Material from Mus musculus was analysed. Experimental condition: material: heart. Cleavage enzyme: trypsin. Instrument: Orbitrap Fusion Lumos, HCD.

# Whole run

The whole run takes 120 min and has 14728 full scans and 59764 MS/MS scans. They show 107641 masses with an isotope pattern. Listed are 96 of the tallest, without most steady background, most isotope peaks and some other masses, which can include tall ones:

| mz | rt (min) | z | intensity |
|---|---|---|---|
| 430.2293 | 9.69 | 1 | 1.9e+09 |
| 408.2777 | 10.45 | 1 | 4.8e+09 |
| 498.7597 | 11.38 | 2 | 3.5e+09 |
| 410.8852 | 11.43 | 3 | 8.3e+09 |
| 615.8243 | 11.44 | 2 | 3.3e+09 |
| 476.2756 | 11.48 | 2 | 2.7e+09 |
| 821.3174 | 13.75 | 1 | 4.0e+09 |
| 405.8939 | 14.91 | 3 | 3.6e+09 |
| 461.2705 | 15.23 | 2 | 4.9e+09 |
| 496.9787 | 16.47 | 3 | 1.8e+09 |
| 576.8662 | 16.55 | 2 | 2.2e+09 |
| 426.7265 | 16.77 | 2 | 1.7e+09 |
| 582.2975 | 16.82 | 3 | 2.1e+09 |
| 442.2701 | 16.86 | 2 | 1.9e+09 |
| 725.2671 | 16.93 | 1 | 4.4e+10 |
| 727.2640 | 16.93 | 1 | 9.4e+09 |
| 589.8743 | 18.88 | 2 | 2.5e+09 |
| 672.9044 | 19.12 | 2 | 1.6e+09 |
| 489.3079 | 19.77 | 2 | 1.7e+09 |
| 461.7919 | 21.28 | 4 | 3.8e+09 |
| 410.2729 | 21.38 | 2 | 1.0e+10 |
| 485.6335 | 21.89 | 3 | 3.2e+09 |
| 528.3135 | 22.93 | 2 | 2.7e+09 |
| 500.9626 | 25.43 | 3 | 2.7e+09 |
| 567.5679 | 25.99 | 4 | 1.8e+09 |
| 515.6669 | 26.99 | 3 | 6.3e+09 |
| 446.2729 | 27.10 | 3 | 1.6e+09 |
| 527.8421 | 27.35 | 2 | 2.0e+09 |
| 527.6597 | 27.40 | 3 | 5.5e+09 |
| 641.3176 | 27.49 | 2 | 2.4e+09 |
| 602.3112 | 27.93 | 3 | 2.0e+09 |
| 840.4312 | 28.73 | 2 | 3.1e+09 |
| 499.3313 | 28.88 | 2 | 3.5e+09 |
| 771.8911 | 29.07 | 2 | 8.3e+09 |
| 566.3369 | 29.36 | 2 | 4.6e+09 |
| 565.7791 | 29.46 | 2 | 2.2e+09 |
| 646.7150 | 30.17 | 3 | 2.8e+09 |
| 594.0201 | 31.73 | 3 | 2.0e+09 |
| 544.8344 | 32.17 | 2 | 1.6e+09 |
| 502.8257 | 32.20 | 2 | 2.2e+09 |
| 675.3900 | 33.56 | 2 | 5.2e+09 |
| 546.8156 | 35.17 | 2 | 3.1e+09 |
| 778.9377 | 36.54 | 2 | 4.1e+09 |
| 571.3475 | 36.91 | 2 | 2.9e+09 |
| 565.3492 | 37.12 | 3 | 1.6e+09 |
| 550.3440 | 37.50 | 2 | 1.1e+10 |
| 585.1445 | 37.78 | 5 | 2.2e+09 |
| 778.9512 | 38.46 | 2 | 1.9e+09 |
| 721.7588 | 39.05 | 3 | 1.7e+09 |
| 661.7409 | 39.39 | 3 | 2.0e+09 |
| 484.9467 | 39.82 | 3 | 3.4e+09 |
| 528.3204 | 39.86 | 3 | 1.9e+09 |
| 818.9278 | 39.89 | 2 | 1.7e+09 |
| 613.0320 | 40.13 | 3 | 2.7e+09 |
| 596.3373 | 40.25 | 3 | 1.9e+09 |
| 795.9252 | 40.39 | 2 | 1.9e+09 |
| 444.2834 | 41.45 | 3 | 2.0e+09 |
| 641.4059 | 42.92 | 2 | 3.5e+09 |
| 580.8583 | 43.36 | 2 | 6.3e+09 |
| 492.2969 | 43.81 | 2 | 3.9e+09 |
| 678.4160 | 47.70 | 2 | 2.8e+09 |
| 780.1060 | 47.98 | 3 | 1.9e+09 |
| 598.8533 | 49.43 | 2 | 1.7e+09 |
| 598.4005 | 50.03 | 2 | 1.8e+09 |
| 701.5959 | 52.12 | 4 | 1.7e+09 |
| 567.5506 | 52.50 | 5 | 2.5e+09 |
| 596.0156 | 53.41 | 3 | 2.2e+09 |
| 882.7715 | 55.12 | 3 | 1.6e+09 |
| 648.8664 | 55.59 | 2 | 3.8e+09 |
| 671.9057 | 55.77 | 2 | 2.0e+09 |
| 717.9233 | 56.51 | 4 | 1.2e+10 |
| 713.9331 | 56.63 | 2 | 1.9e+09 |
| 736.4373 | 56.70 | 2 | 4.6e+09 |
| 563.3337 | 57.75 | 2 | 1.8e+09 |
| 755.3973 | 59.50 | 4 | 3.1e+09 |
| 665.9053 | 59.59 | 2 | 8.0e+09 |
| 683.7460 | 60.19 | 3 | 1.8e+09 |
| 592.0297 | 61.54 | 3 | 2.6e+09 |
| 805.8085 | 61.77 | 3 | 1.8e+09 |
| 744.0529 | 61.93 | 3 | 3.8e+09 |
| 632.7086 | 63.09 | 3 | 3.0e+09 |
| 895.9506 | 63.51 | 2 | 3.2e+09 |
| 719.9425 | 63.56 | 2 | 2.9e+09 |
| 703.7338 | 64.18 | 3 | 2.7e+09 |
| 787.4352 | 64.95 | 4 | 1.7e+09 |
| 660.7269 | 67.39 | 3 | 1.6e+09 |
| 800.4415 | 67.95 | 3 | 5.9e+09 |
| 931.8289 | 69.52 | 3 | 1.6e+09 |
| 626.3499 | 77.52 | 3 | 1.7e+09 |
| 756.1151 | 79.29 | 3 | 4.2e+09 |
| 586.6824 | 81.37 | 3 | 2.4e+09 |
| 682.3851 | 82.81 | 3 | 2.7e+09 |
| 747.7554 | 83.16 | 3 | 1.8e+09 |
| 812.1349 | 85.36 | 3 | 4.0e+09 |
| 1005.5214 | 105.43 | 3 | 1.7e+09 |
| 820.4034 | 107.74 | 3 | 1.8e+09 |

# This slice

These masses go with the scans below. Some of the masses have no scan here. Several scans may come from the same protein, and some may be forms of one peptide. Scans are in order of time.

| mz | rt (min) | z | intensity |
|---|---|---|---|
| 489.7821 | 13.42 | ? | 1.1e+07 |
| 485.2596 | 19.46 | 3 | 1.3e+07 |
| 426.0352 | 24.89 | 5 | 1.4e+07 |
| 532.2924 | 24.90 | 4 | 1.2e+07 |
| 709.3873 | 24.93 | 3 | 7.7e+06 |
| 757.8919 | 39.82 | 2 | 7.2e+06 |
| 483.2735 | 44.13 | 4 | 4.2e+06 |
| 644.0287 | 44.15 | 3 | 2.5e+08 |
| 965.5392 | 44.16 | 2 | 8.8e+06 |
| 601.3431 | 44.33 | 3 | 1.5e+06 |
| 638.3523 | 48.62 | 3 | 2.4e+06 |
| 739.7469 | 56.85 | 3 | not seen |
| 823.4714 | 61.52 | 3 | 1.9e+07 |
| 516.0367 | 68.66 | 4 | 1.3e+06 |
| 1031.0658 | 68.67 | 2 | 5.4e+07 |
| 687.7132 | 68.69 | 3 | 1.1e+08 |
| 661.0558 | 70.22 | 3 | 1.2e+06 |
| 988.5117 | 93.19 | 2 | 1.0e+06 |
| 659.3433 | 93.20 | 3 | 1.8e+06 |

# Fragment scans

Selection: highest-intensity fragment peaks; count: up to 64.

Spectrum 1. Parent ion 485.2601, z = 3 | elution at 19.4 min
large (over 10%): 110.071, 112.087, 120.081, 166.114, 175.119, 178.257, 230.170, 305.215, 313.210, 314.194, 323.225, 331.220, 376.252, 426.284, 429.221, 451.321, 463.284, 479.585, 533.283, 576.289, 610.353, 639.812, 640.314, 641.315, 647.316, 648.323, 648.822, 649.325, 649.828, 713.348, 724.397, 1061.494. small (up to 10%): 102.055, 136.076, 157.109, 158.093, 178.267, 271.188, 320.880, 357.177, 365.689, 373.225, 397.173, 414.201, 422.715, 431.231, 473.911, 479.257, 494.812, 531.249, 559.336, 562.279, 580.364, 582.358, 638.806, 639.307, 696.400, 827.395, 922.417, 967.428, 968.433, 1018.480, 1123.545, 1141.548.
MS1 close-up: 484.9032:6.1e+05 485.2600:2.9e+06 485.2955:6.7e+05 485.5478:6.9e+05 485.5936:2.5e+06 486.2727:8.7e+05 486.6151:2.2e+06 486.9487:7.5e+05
Proposed sequence: [+304.2071]-ASFNHFDRR
How sure: secure, 99%
Peaks accounted for: 110.071 [immonium H]; 112.087 [immonium R-NH3]; 120.081 [immonium F]; 157.109 [y1-H2O]; 158.093 [y1-NH3]; 166.114 [y2++]; 175.119 [y1]; 305.215 [cleaved tag]; 313.210 [y2-H2O]; 314.194 [y2-NH3]; 331.220 [y2]; 357.177 [y5-NH3++]; 365.689 [y5++]; 376.252 [b1]; 414.201 [y6-NH3++]; 422.715 [y6++]; 429.221 [y3-NH3]; 431.231 [b5++]; 463.284 [b2]; 479.257 [precursor-H2O+++]; 479.585 [precursor-NH3+++]; 531.249 [y8-NH3++]; 562.279 [b7++]; 576.289 [y4-NH3]; 582.358 [a3]; 610.353 [b3]; 696.400 [a4]; 713.348 [y5-NH3]; 724.397 [b4]; 827.395 [y6-NH3]; 1061.494 [y8-NH3]; 1123.545 [b7]

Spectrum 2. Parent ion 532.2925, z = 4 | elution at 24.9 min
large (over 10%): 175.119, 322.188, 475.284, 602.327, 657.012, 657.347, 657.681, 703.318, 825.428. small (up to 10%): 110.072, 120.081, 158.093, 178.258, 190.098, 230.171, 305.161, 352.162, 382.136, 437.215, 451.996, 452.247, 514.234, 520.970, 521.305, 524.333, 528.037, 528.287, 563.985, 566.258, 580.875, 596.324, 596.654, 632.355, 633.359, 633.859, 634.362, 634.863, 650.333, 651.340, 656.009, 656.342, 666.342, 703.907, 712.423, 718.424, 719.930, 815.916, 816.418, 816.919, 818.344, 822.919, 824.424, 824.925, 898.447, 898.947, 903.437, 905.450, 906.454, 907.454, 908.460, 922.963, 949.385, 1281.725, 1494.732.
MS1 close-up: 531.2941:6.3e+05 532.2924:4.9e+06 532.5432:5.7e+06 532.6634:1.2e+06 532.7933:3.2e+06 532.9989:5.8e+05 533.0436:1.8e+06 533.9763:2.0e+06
Proposed sequence: [+304.2071]-RK[+304.2071]NGLMDHEDFR
How sure: secure, 99%
Peaks accounted for: 110.072 [immonium H]; 120.081 [immonium F]; 158.093 [y1-NH3]; 175.119 [y1]; 305.161 [y2-NH3]; 322.188 [y2]; 352.162 [y5++]; 382.136 [int. DHE]; 437.215 [y3]; 475.284 [b7+++]; 520.970 [b8+++]; 521.305 [b8+++ iso1]; 524.333 [b4-NH3++]; 528.037 [precursor-NH3++++]; 528.287 [precursor-NH3++++ iso1]; 563.985 [b9+++]; 566.258 [y4]; 580.875 [b5-NH3++]; 602.327 [b10+++]; 703.318 [y5]; 703.907 [b7-NH3++]; 712.423 [b7++]; 818.344 [y6]; 824.424 [y11-H2O++]; 824.925 [y11-H2O++ iso1]; 825.428 [y11-H2O++ iso2]; 949.385 [y7]

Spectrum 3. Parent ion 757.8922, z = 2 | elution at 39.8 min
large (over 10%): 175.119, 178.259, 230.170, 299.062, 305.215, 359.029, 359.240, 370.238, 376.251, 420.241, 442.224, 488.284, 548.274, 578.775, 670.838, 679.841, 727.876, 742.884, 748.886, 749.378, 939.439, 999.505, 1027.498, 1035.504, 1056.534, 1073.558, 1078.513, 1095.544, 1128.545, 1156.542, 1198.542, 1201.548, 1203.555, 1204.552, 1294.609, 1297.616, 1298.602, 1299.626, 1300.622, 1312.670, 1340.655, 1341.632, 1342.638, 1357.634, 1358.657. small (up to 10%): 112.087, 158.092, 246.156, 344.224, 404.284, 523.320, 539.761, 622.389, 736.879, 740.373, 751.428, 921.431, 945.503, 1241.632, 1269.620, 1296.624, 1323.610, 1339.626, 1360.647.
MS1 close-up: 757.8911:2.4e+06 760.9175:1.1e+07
Proposed sequence: [+304.2071]-DQSLQEELAR, carrying a sodium ion in place of a proton (+21.982 Da) at an undetermined site
How sure: probable, 90%
Peaks accounted for: 112.087 [immonium R-NH3]; 158.092 [y1-NH3]; 175.119 [y1]; 246.156 [y2]; 305.215 [cleaved tag]; 359.240 [y3]; 442.224 [b1]; 488.284 [y4]; 748.886 [precursor-H2O++]; 749.378 [precursor-NH3++]; 945.503 [y8]; 999.505 [a6]; 1027.498 [b6]; 1056.534 [y9-NH3]; 1073.558 [y9]; 1128.545 [a7]; 1156.542 [b7]; 1241.632 [a8]; 1269.620 [b8]; 1312.670 [a9]; 1340.655 [b9]

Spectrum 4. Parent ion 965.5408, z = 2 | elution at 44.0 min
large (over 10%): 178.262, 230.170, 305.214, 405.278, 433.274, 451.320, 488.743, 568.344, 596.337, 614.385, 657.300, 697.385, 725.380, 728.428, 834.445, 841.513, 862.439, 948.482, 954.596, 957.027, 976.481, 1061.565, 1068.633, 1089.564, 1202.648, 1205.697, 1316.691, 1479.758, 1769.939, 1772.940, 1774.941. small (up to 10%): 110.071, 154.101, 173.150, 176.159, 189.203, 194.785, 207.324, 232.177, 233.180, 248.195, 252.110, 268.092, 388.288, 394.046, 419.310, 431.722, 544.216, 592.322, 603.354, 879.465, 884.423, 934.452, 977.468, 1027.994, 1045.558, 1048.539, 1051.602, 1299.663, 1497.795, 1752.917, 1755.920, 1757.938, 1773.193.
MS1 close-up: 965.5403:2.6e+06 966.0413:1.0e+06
Proposed sequence: [+304.2071]-QYEHNIINYK[+304.2071]
How sure: secure, 99%
Peaks accounted for: 110.071 [immonium H]; 252.110 [int. HN]; 305.214 [cleaved tag]; 405.278 [a1]; 433.274 [b1]; 451.320 [y1]; 488.743 [b5++]; 544.216 [int. YEHN]; 568.344 [a2]; 596.337 [b2]; 603.354 [y7++]; 614.385 [y2]; 697.385 [a3]; 725.380 [b3]; 728.428 [y3]; 834.445 [a4]; 841.513 [y4]; 862.439 [b4]; 948.482 [a5]; 954.596 [y5]; 957.027 [precursor-NH3++]; 976.481 [b5]; 1061.565 [a6]; 1068.633 [y6]; 1089.564 [b6]; 1202.648 [b7]; 1205.697 [y7]; 1299.663 [b8-NH3]; 1316.691 [b8]; 1479.758 [b9]; 1497.795 [y9]

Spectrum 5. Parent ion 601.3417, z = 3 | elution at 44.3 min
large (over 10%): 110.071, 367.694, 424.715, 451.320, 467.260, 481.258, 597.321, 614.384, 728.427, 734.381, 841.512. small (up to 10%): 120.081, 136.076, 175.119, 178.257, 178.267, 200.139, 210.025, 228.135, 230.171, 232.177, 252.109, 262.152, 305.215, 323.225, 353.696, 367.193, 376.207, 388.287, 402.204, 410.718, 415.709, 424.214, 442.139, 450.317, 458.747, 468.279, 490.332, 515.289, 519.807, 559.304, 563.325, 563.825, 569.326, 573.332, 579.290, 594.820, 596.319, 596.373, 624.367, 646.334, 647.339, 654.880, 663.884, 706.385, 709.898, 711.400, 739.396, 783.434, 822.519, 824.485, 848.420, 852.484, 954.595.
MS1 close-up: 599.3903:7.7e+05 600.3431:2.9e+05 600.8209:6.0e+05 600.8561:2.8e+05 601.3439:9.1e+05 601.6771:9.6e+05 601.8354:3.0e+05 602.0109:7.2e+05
Compared with scan 4, the neutral mass is about 128.06 Da lighter. Recurring here: that scan's y1, y2, y3, y4 and y5. Moved by the same mass, divided by the ion's charge: scan 4's b2 to 468.279 (b1 here), b3 to 597.321 (b2 here), b4 to 734.381 (b3 here), b5 to 848.420 (b4 here), b5++ to 424.715 (b4++ here).
Proposed sequence: [+304.2071]-YEHNIINYK[+304.2071]
How sure: secure, 99%
Peaks accounted for: 110.071 [immonium H]; 136.076 [immonium Y]; 200.139 [int. NI-CO]; 228.135 [int. NI]; 252.109 [int. HN]; 305.215 [cleaved tag]; 367.694 [b3++]; 415.709 [b4-H2O++]; 424.715 [b4++]; 451.320 [y1]; 468.279 [b1]; 481.258 [b5++]; 569.326 [a2]; 594.820 [b7++]; 596.373 [y2-H2O]; 597.321 [b2]; 614.384 [y2]; 706.385 [a3]; 711.400 [y3-NH3]; 728.427 [y3]; 734.381 [b3]; 824.485 [y4-NH3]; 841.512 [y4]; 848.420 [b4]; 954.595 [y5]

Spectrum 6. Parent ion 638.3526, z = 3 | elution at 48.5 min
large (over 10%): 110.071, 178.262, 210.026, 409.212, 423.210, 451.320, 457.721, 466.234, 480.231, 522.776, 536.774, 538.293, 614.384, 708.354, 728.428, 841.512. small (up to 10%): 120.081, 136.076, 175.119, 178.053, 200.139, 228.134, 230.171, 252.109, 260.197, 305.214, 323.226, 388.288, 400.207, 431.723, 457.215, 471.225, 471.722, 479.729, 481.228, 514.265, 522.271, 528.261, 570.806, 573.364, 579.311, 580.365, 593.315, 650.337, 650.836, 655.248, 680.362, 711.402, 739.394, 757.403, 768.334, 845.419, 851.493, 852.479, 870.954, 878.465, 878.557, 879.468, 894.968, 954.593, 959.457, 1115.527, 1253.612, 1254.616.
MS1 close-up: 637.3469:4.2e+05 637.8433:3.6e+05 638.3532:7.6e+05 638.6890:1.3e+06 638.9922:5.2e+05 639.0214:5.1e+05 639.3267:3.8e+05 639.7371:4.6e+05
Relative to scan 4, this peptide measures about 17.03 Da lighter. Shared peaks include scan 4's y1, y2, y3, y4 and y5. Moved by the same mass, divided by the ion's charge: that scan's b2 to 579.311, b3 to 708.354, b4 to 845.419, b5 to 959.457, b5++ to 480.231.
Proposed sequence: [+304.2071]-Q[-17.0265]YEHNIINYK[+304.2071]
How sure: favoured, 75%
Peaks accounted for: 110.071 [immonium H]; 136.076 [immonium Y]; 200.139 [int. NI-CO]; 228.134 [int. NI]; 252.109 [int. HN]; 305.214 [cleaved tag]; 423.210 [b4++]; 451.320 [y1]; 471.225 [b5-H2O++]; 471.722 [b5-NH3++]; 480.231 [b5++]; 528.261 [b6-NH3++]; 536.774 [b6++]; 579.311 [b2]; 593.315 [b7++]; 614.384 [y2]; 650.337 [b8++]; 650.836 [b8++ iso1]; 680.362 [a3]; 708.354 [b3]; 711.402 [y3-NH3]; 728.428 [y3]; 841.512 [y4]; 845.419 [b4]; 954.593 [y5]; 959.457 [b5]

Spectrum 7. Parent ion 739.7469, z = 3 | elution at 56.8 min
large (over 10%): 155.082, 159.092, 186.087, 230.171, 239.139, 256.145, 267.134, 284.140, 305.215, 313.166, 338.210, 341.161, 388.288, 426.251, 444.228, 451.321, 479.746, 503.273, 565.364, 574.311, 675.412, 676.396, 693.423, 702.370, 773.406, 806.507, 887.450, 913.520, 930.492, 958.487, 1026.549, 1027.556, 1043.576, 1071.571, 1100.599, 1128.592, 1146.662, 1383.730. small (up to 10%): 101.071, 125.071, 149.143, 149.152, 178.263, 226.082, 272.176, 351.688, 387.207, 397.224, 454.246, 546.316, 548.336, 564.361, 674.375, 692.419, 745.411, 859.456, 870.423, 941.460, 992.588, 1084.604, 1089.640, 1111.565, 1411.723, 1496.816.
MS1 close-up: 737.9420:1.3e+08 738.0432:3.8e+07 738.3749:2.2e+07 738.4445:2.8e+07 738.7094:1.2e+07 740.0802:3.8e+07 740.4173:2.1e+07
Proposed sequence: RQFAAQANAIGPWIQNK[+304.2071]
How sure: secure, 99%
Peaks accounted for: 101.071 [immonium Q]; 155.082 [int. GP]; 159.092 [immonium W]; 186.087 [int. AN]; 256.145 [int. PW-CO]; 284.140 [int. PW]; 305.215 [cleaved tag]; 341.161 [int. GPW]; 351.688 [b6++]; 387.207 [b7++]; 397.224 [int. PWI]; 444.228 [b8++]; 451.321 [y1]; 454.246 [int. IGPW]; 479.746 [b9++]; 503.273 [b4]; 546.316 [a5]; 548.336 [y2-NH3]; 565.364 [y2]; 574.311 [b5]; 674.375 [a6]; 675.412 [y3-H2O]; 676.396 [y3-NH3]; 693.423 [y3]; 702.370 [b6]; 745.411 [a7]; 773.406 [b7]; 806.507 [y4]; 859.456 [a8]; 870.423 [b8-NH3]; 887.450 [b8]; 930.492 [a9]; 941.460 [b9-NH3]; 958.487 [b9]; 992.588 [y5]; 1043.576 [a10]; 1071.571 [b10]; 1089.640 [y6]; 1100.599 [a11]; 1111.565 [b11-NH3]; 1128.592 [b11]; 1146.662 [y7]; 1383.730 [a13]; 1411.723 [b13]

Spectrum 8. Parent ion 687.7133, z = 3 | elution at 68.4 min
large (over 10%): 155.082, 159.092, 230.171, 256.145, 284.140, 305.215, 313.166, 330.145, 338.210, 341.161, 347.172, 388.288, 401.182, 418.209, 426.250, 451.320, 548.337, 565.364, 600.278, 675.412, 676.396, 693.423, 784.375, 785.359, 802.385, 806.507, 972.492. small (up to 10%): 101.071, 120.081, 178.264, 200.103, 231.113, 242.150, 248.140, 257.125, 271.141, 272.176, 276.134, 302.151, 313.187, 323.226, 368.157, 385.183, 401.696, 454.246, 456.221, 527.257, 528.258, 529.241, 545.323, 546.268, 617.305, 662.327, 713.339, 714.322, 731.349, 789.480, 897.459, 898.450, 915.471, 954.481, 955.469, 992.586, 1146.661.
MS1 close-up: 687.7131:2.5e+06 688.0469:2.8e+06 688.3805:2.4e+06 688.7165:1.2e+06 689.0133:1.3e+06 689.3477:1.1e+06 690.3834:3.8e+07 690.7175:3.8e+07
Relative to scan 7, this peptide measures about 156.10 Da lighter. Shared peaks include scan 7's y1, y2, y3, y4, y5 and y7. Moved by the same mass: that scan's b4 to 347.172 (b3 here), b5 to 418.209 (b4 here), b6 to 546.268 (b5 here), b7 to 617.305 (b6 here), b8 to 731.349 (b7 here).
Proposed sequence: QFAAQANAIGPWIQNK[+304.2071]
How sure: secure, 99%
Peaks accounted for: 101.071 [a1]; 120.081 [immonium F]; 155.082 [int. GP]; 159.092 [immonium W]; 200.103 [int. AQ]; 242.150 [int. IQ]; 248.140 [a2]; 256.145 [int. PW-CO]; 257.125 [int. ANA]; 271.141 [int. AAQ]; 276.134 [b2]; 284.140 [int. PW]; 305.215 [cleaved tag]; 330.145 [b3-NH3]; 341.161 [int. GPW]; 347.172 [b3]; 385.183 [int. AQAN]; 401.182 [b4-NH3]; 418.209 [b4]; 451.320 [y1]; 454.246 [int. IGPW]; 528.258 [b5-H2O]; 529.241 [b5-NH3]; 545.323 [y6++]; 546.268 [b5]; 548.337 [y2-NH3]; 565.364 [y2]; 600.278 [b6-NH3]; 617.305 [b6]; 675.412 [y3-H2O]; 676.396 [y3-NH3]; 693.423 [y3]; 713.339 [b7-H2O]; 714.322 [b7-NH3]; 731.349 [b7]; 784.375 [b8-H2O]; 785.359 [b8-NH3]; 789.480 [y4-NH3]; 802.385 [b8]; 806.507 [y4]; 897.459 [b9-H2O]; 898.450 [b9-NH3]; 915.471 [b9]; 954.481 [b10-H2O]; 955.469 [b10-NH3]; 972.492 [b10]; 992.586 [y5]; 1146.661 [y7]

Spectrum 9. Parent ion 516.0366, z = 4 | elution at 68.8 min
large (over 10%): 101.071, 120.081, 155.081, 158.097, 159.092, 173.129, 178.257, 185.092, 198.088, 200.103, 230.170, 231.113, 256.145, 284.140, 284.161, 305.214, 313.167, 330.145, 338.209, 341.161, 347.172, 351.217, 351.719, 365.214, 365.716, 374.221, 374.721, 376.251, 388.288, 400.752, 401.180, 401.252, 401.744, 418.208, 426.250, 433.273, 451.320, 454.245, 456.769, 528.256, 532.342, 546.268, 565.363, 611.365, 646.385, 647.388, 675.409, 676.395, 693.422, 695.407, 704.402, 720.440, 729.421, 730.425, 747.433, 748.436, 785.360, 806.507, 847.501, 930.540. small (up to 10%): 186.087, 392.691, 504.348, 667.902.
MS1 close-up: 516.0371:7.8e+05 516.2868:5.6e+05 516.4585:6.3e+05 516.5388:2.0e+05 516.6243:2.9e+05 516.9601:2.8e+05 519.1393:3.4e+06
The same neutral mass as scan 8, in a different charge state and at about the same time. Shared peaks include scan 8's b3, b4, b5, y1, y2, y3 and y4.
Proposed sequence: QFAAQANAIGPWIQNK[+304.2071]
How sure: probable, 90%
Peaks accounted for: 101.071 [a1]; 120.081 [immonium F]; 159.092 [immonium W]; 305.214 [cleaved tag]; 330.145 [b3-NH3]; 341.161 [int. GPW]; 347.172 [b3]; 401.180 [b4-NH3]; 418.208 [b4]; 451.320 [y1]; 454.245 [int. IGPW]; 528.256 [b5-H2O]; 546.268 [b5]; 565.363 [y2]; 675.409 [y3-H2O]; 676.395 [y3-NH3]; 693.422 [y3]; 785.360 [b8-NH3]; 806.507 [y4]

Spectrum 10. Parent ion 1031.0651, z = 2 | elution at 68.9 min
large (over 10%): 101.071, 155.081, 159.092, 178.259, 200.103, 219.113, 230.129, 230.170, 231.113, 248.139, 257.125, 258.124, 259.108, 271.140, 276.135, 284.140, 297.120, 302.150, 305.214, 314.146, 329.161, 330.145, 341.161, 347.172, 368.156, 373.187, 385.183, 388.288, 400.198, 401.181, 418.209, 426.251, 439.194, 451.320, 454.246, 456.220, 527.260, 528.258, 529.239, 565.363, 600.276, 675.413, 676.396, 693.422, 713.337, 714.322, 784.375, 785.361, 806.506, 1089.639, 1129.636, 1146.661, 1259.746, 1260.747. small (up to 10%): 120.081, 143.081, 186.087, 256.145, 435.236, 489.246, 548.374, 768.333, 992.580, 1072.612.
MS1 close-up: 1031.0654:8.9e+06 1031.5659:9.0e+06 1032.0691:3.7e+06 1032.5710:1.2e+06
Same neutral mass as scan 9, in a different charge state and at about the same time. Recurring here: scan 9's b3, b4, y1, y2, y3 and y4.
Proposed sequence: QFAAQANAIGPWIQNK[+304.2071]
How sure: secure, 99%
Peaks accounted for: 101.071 [a1]; 120.081 [immonium F]; 143.081 [int. AA]; 155.081 [int. GP]; 159.092 [immonium W]; 186.087 [int. AN]; 200.103 [int. AQ]; 219.113 [int. FA]; 248.139 [a2]; 256.145 [int. PW-CO]; 257.125 [int. ANA]; 258.124 [b2-H2O]; 259.108 [b2-NH3]; 271.140 [int. AAQ]; 276.135 [b2]; 284.140 [int. PW]; 305.214 [cleaved tag]; 314.146 [int. QAN]; 329.161 [b3-H2O]; 330.145 [b3-NH3]; 341.161 [int. GPW]; 347.172 [b3]; 385.183 [int. AQAN]; 400.198 [b4-H2O]; 401.181 [b4-NH3]; 418.209 [b4]; 451.320 [y1]; 454.246 [int. IGPW]; 528.258 [b5-H2O]; 529.239 [b5-NH3]; 565.363 [y2]; 600.276 [b6-NH3]; 675.413 [y3-H2O]; 676.396 [y3-NH3]; 693.422 [y3]; 713.337 [b7-H2O]; 714.322 [b7-NH3]; 784.375 [b8-H2O]; 785.361 [b8-NH3]; 806.506 [y4]; 992.580 [y5]; 1072.612 [y6-NH3]; 1089.639 [y6]; 1129.636 [y7-NH3]; 1146.661 [y7]; 1259.746 [y8]; 1260.747 [y8 iso1]

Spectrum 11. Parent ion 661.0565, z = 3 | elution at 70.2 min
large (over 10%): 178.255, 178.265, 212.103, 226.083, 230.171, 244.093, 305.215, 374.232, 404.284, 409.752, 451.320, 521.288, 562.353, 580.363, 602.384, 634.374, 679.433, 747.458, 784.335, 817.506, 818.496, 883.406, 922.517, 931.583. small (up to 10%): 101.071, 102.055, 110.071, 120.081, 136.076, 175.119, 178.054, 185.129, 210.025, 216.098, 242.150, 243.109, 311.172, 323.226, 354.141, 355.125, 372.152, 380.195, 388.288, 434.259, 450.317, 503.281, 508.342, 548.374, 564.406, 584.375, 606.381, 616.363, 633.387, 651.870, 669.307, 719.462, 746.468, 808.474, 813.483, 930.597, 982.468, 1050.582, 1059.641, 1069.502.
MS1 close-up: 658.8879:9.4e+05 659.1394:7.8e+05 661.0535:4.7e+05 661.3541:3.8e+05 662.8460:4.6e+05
Proposed sequence: [+304.2071]-Q[+0.9840]SILAIQNEVEK[+304.2071]
How sure: secure, 99%
Peaks accounted for: 101.071 [immonium Q]; 102.055 [immonium E]; 185.129 [int. LA]; 216.098 [int. NE-CO]; 226.083 [int. NE-H2O]; 242.150 [int. IQ]; 243.109 [int. QN]; 244.093 [int. NE]; 305.215 [cleaved tag]; 354.141 [int. QNE-H2O]; 372.152 [int. QNE]; 434.259 [b1]; 451.320 [y1]; 503.281 [b2-H2O]; 521.288 [b2]; 562.353 [y2-H2O]; 580.363 [y2]; 606.381 [a3]; 616.363 [b3-H2O]; 634.374 [b3]; 679.433 [y3]; 719.462 [a4]; 747.458 [b4]; 808.474 [y4]; 818.496 [b5]; 922.517 [y5]; 931.583 [b6]; 1050.582 [y6]; 1059.641 [b7]

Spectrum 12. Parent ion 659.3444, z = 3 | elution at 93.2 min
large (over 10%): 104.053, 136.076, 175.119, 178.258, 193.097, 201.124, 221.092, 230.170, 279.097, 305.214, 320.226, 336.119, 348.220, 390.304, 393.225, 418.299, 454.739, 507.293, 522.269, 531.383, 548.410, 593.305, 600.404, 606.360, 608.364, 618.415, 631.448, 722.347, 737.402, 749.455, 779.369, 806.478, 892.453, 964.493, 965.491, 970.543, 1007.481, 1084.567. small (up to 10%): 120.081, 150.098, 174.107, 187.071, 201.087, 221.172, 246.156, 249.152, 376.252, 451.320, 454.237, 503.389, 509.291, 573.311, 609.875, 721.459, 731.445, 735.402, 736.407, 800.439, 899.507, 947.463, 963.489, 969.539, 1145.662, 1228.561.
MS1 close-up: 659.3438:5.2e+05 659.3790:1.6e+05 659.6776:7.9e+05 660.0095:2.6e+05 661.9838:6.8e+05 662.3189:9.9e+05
Proposed sequence: [+304.2071]-LISMGYDLGEAEFAR
How sure: secure, 99%
Peaks accounted for: 104.053 [immonium M]; 120.081 [immonium F]; 136.076 [immonium Y]; 175.119 [y1]; 187.071 [int. GE]; 193.097 [int. GY-CO]; 201.087 [int. EA]; 201.124 [int. IS]; 221.092 [int. GY]; 246.156 [y2]; 279.097 [int. YD]; 305.214 [cleaved tag]; 336.119 [int. GYD]; 390.304 [a1]; 393.225 [y3]; 418.299 [b1]; 503.389 [a2]; 522.269 [y4]; 531.383 [b2]; 593.305 [y5]; 600.404 [b3-H2O]; 618.415 [b3]; 721.459 [a4]; 722.347 [y6]; 731.445 [b4-H2O]; 749.455 [b4]; 779.369 [y7]; 806.478 [b5]; 892.453 [y8]; 969.539 [b6]; 1007.481 [y9]; 1084.567 [b7]

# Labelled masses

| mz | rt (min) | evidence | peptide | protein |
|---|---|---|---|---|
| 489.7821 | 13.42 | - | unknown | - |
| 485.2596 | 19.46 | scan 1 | [+304.2071]-ASFNHFDRR | Actn2 |
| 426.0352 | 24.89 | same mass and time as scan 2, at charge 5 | [+304.2071]-RK[+304.2071]NGLMDHEDFR | Actn2 |
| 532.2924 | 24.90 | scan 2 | [+304.2071]-RK[+304.2071]NGLMDHEDFR | Actn2 |
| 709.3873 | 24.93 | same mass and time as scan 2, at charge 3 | [+304.2071]-RK[+304.2071]NGLMDHEDFR | Actn2 |
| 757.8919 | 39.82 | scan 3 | [+304.2071]-DQSLQEELAR and a sodium ion in place of a proton (+21.982 Da), position not fixed by the fragments | Actn2 |
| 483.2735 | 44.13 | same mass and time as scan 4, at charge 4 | [+304.2071]-QYEHNIINYK[+304.2071] | Actn2 |
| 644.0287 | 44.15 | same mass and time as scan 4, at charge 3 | [+304.2071]-QYEHNIINYK[+304.2071] | Actn2 |
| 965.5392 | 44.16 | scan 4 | [+304.2071]-QYEHNIINYK[+304.2071] | Actn2 |
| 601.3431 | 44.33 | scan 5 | [+304.2071]-YEHNIINYK[+304.2071] | Actn2 |
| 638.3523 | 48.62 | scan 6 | [+304.2071]-Q[-17.0265]YEHNIINYK[+304.2071] (uncertain) | Actn2, if the peptide is right |
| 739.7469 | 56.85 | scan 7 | RQFAAQANAIGPWIQNK[+304.2071] | Actn2 |
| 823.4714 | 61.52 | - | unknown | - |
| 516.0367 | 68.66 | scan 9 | QFAAQANAIGPWIQNK[+304.2071] | Actn2 |
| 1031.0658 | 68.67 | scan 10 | QFAAQANAIGPWIQNK[+304.2071] | Actn2 |
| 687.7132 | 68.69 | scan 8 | QFAAQANAIGPWIQNK[+304.2071] | Actn2 |
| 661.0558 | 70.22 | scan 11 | [+304.2071]-Q[+0.9840]SILAIQNEVEK[+304.2071] | Actn2 |
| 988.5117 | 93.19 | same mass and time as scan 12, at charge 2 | [+304.2071]-LISMGYDLGEAEFAR | Actn2 |
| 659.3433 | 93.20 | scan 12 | [+304.2071]-LISMGYDLGEAEFAR | Actn2 |

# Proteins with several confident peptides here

- Scans 1, 2, 3, 4, 5, 7, 8, 9, 10, 11 and 12: 9 peptides of Alpha-actinin-2 (Actn2, Q9JI91). These scans cover residues 573-584, 622-631, 640-656, 680-689, 760-779 and 782-796 of its 894 residues. Scan 6 may belong here too.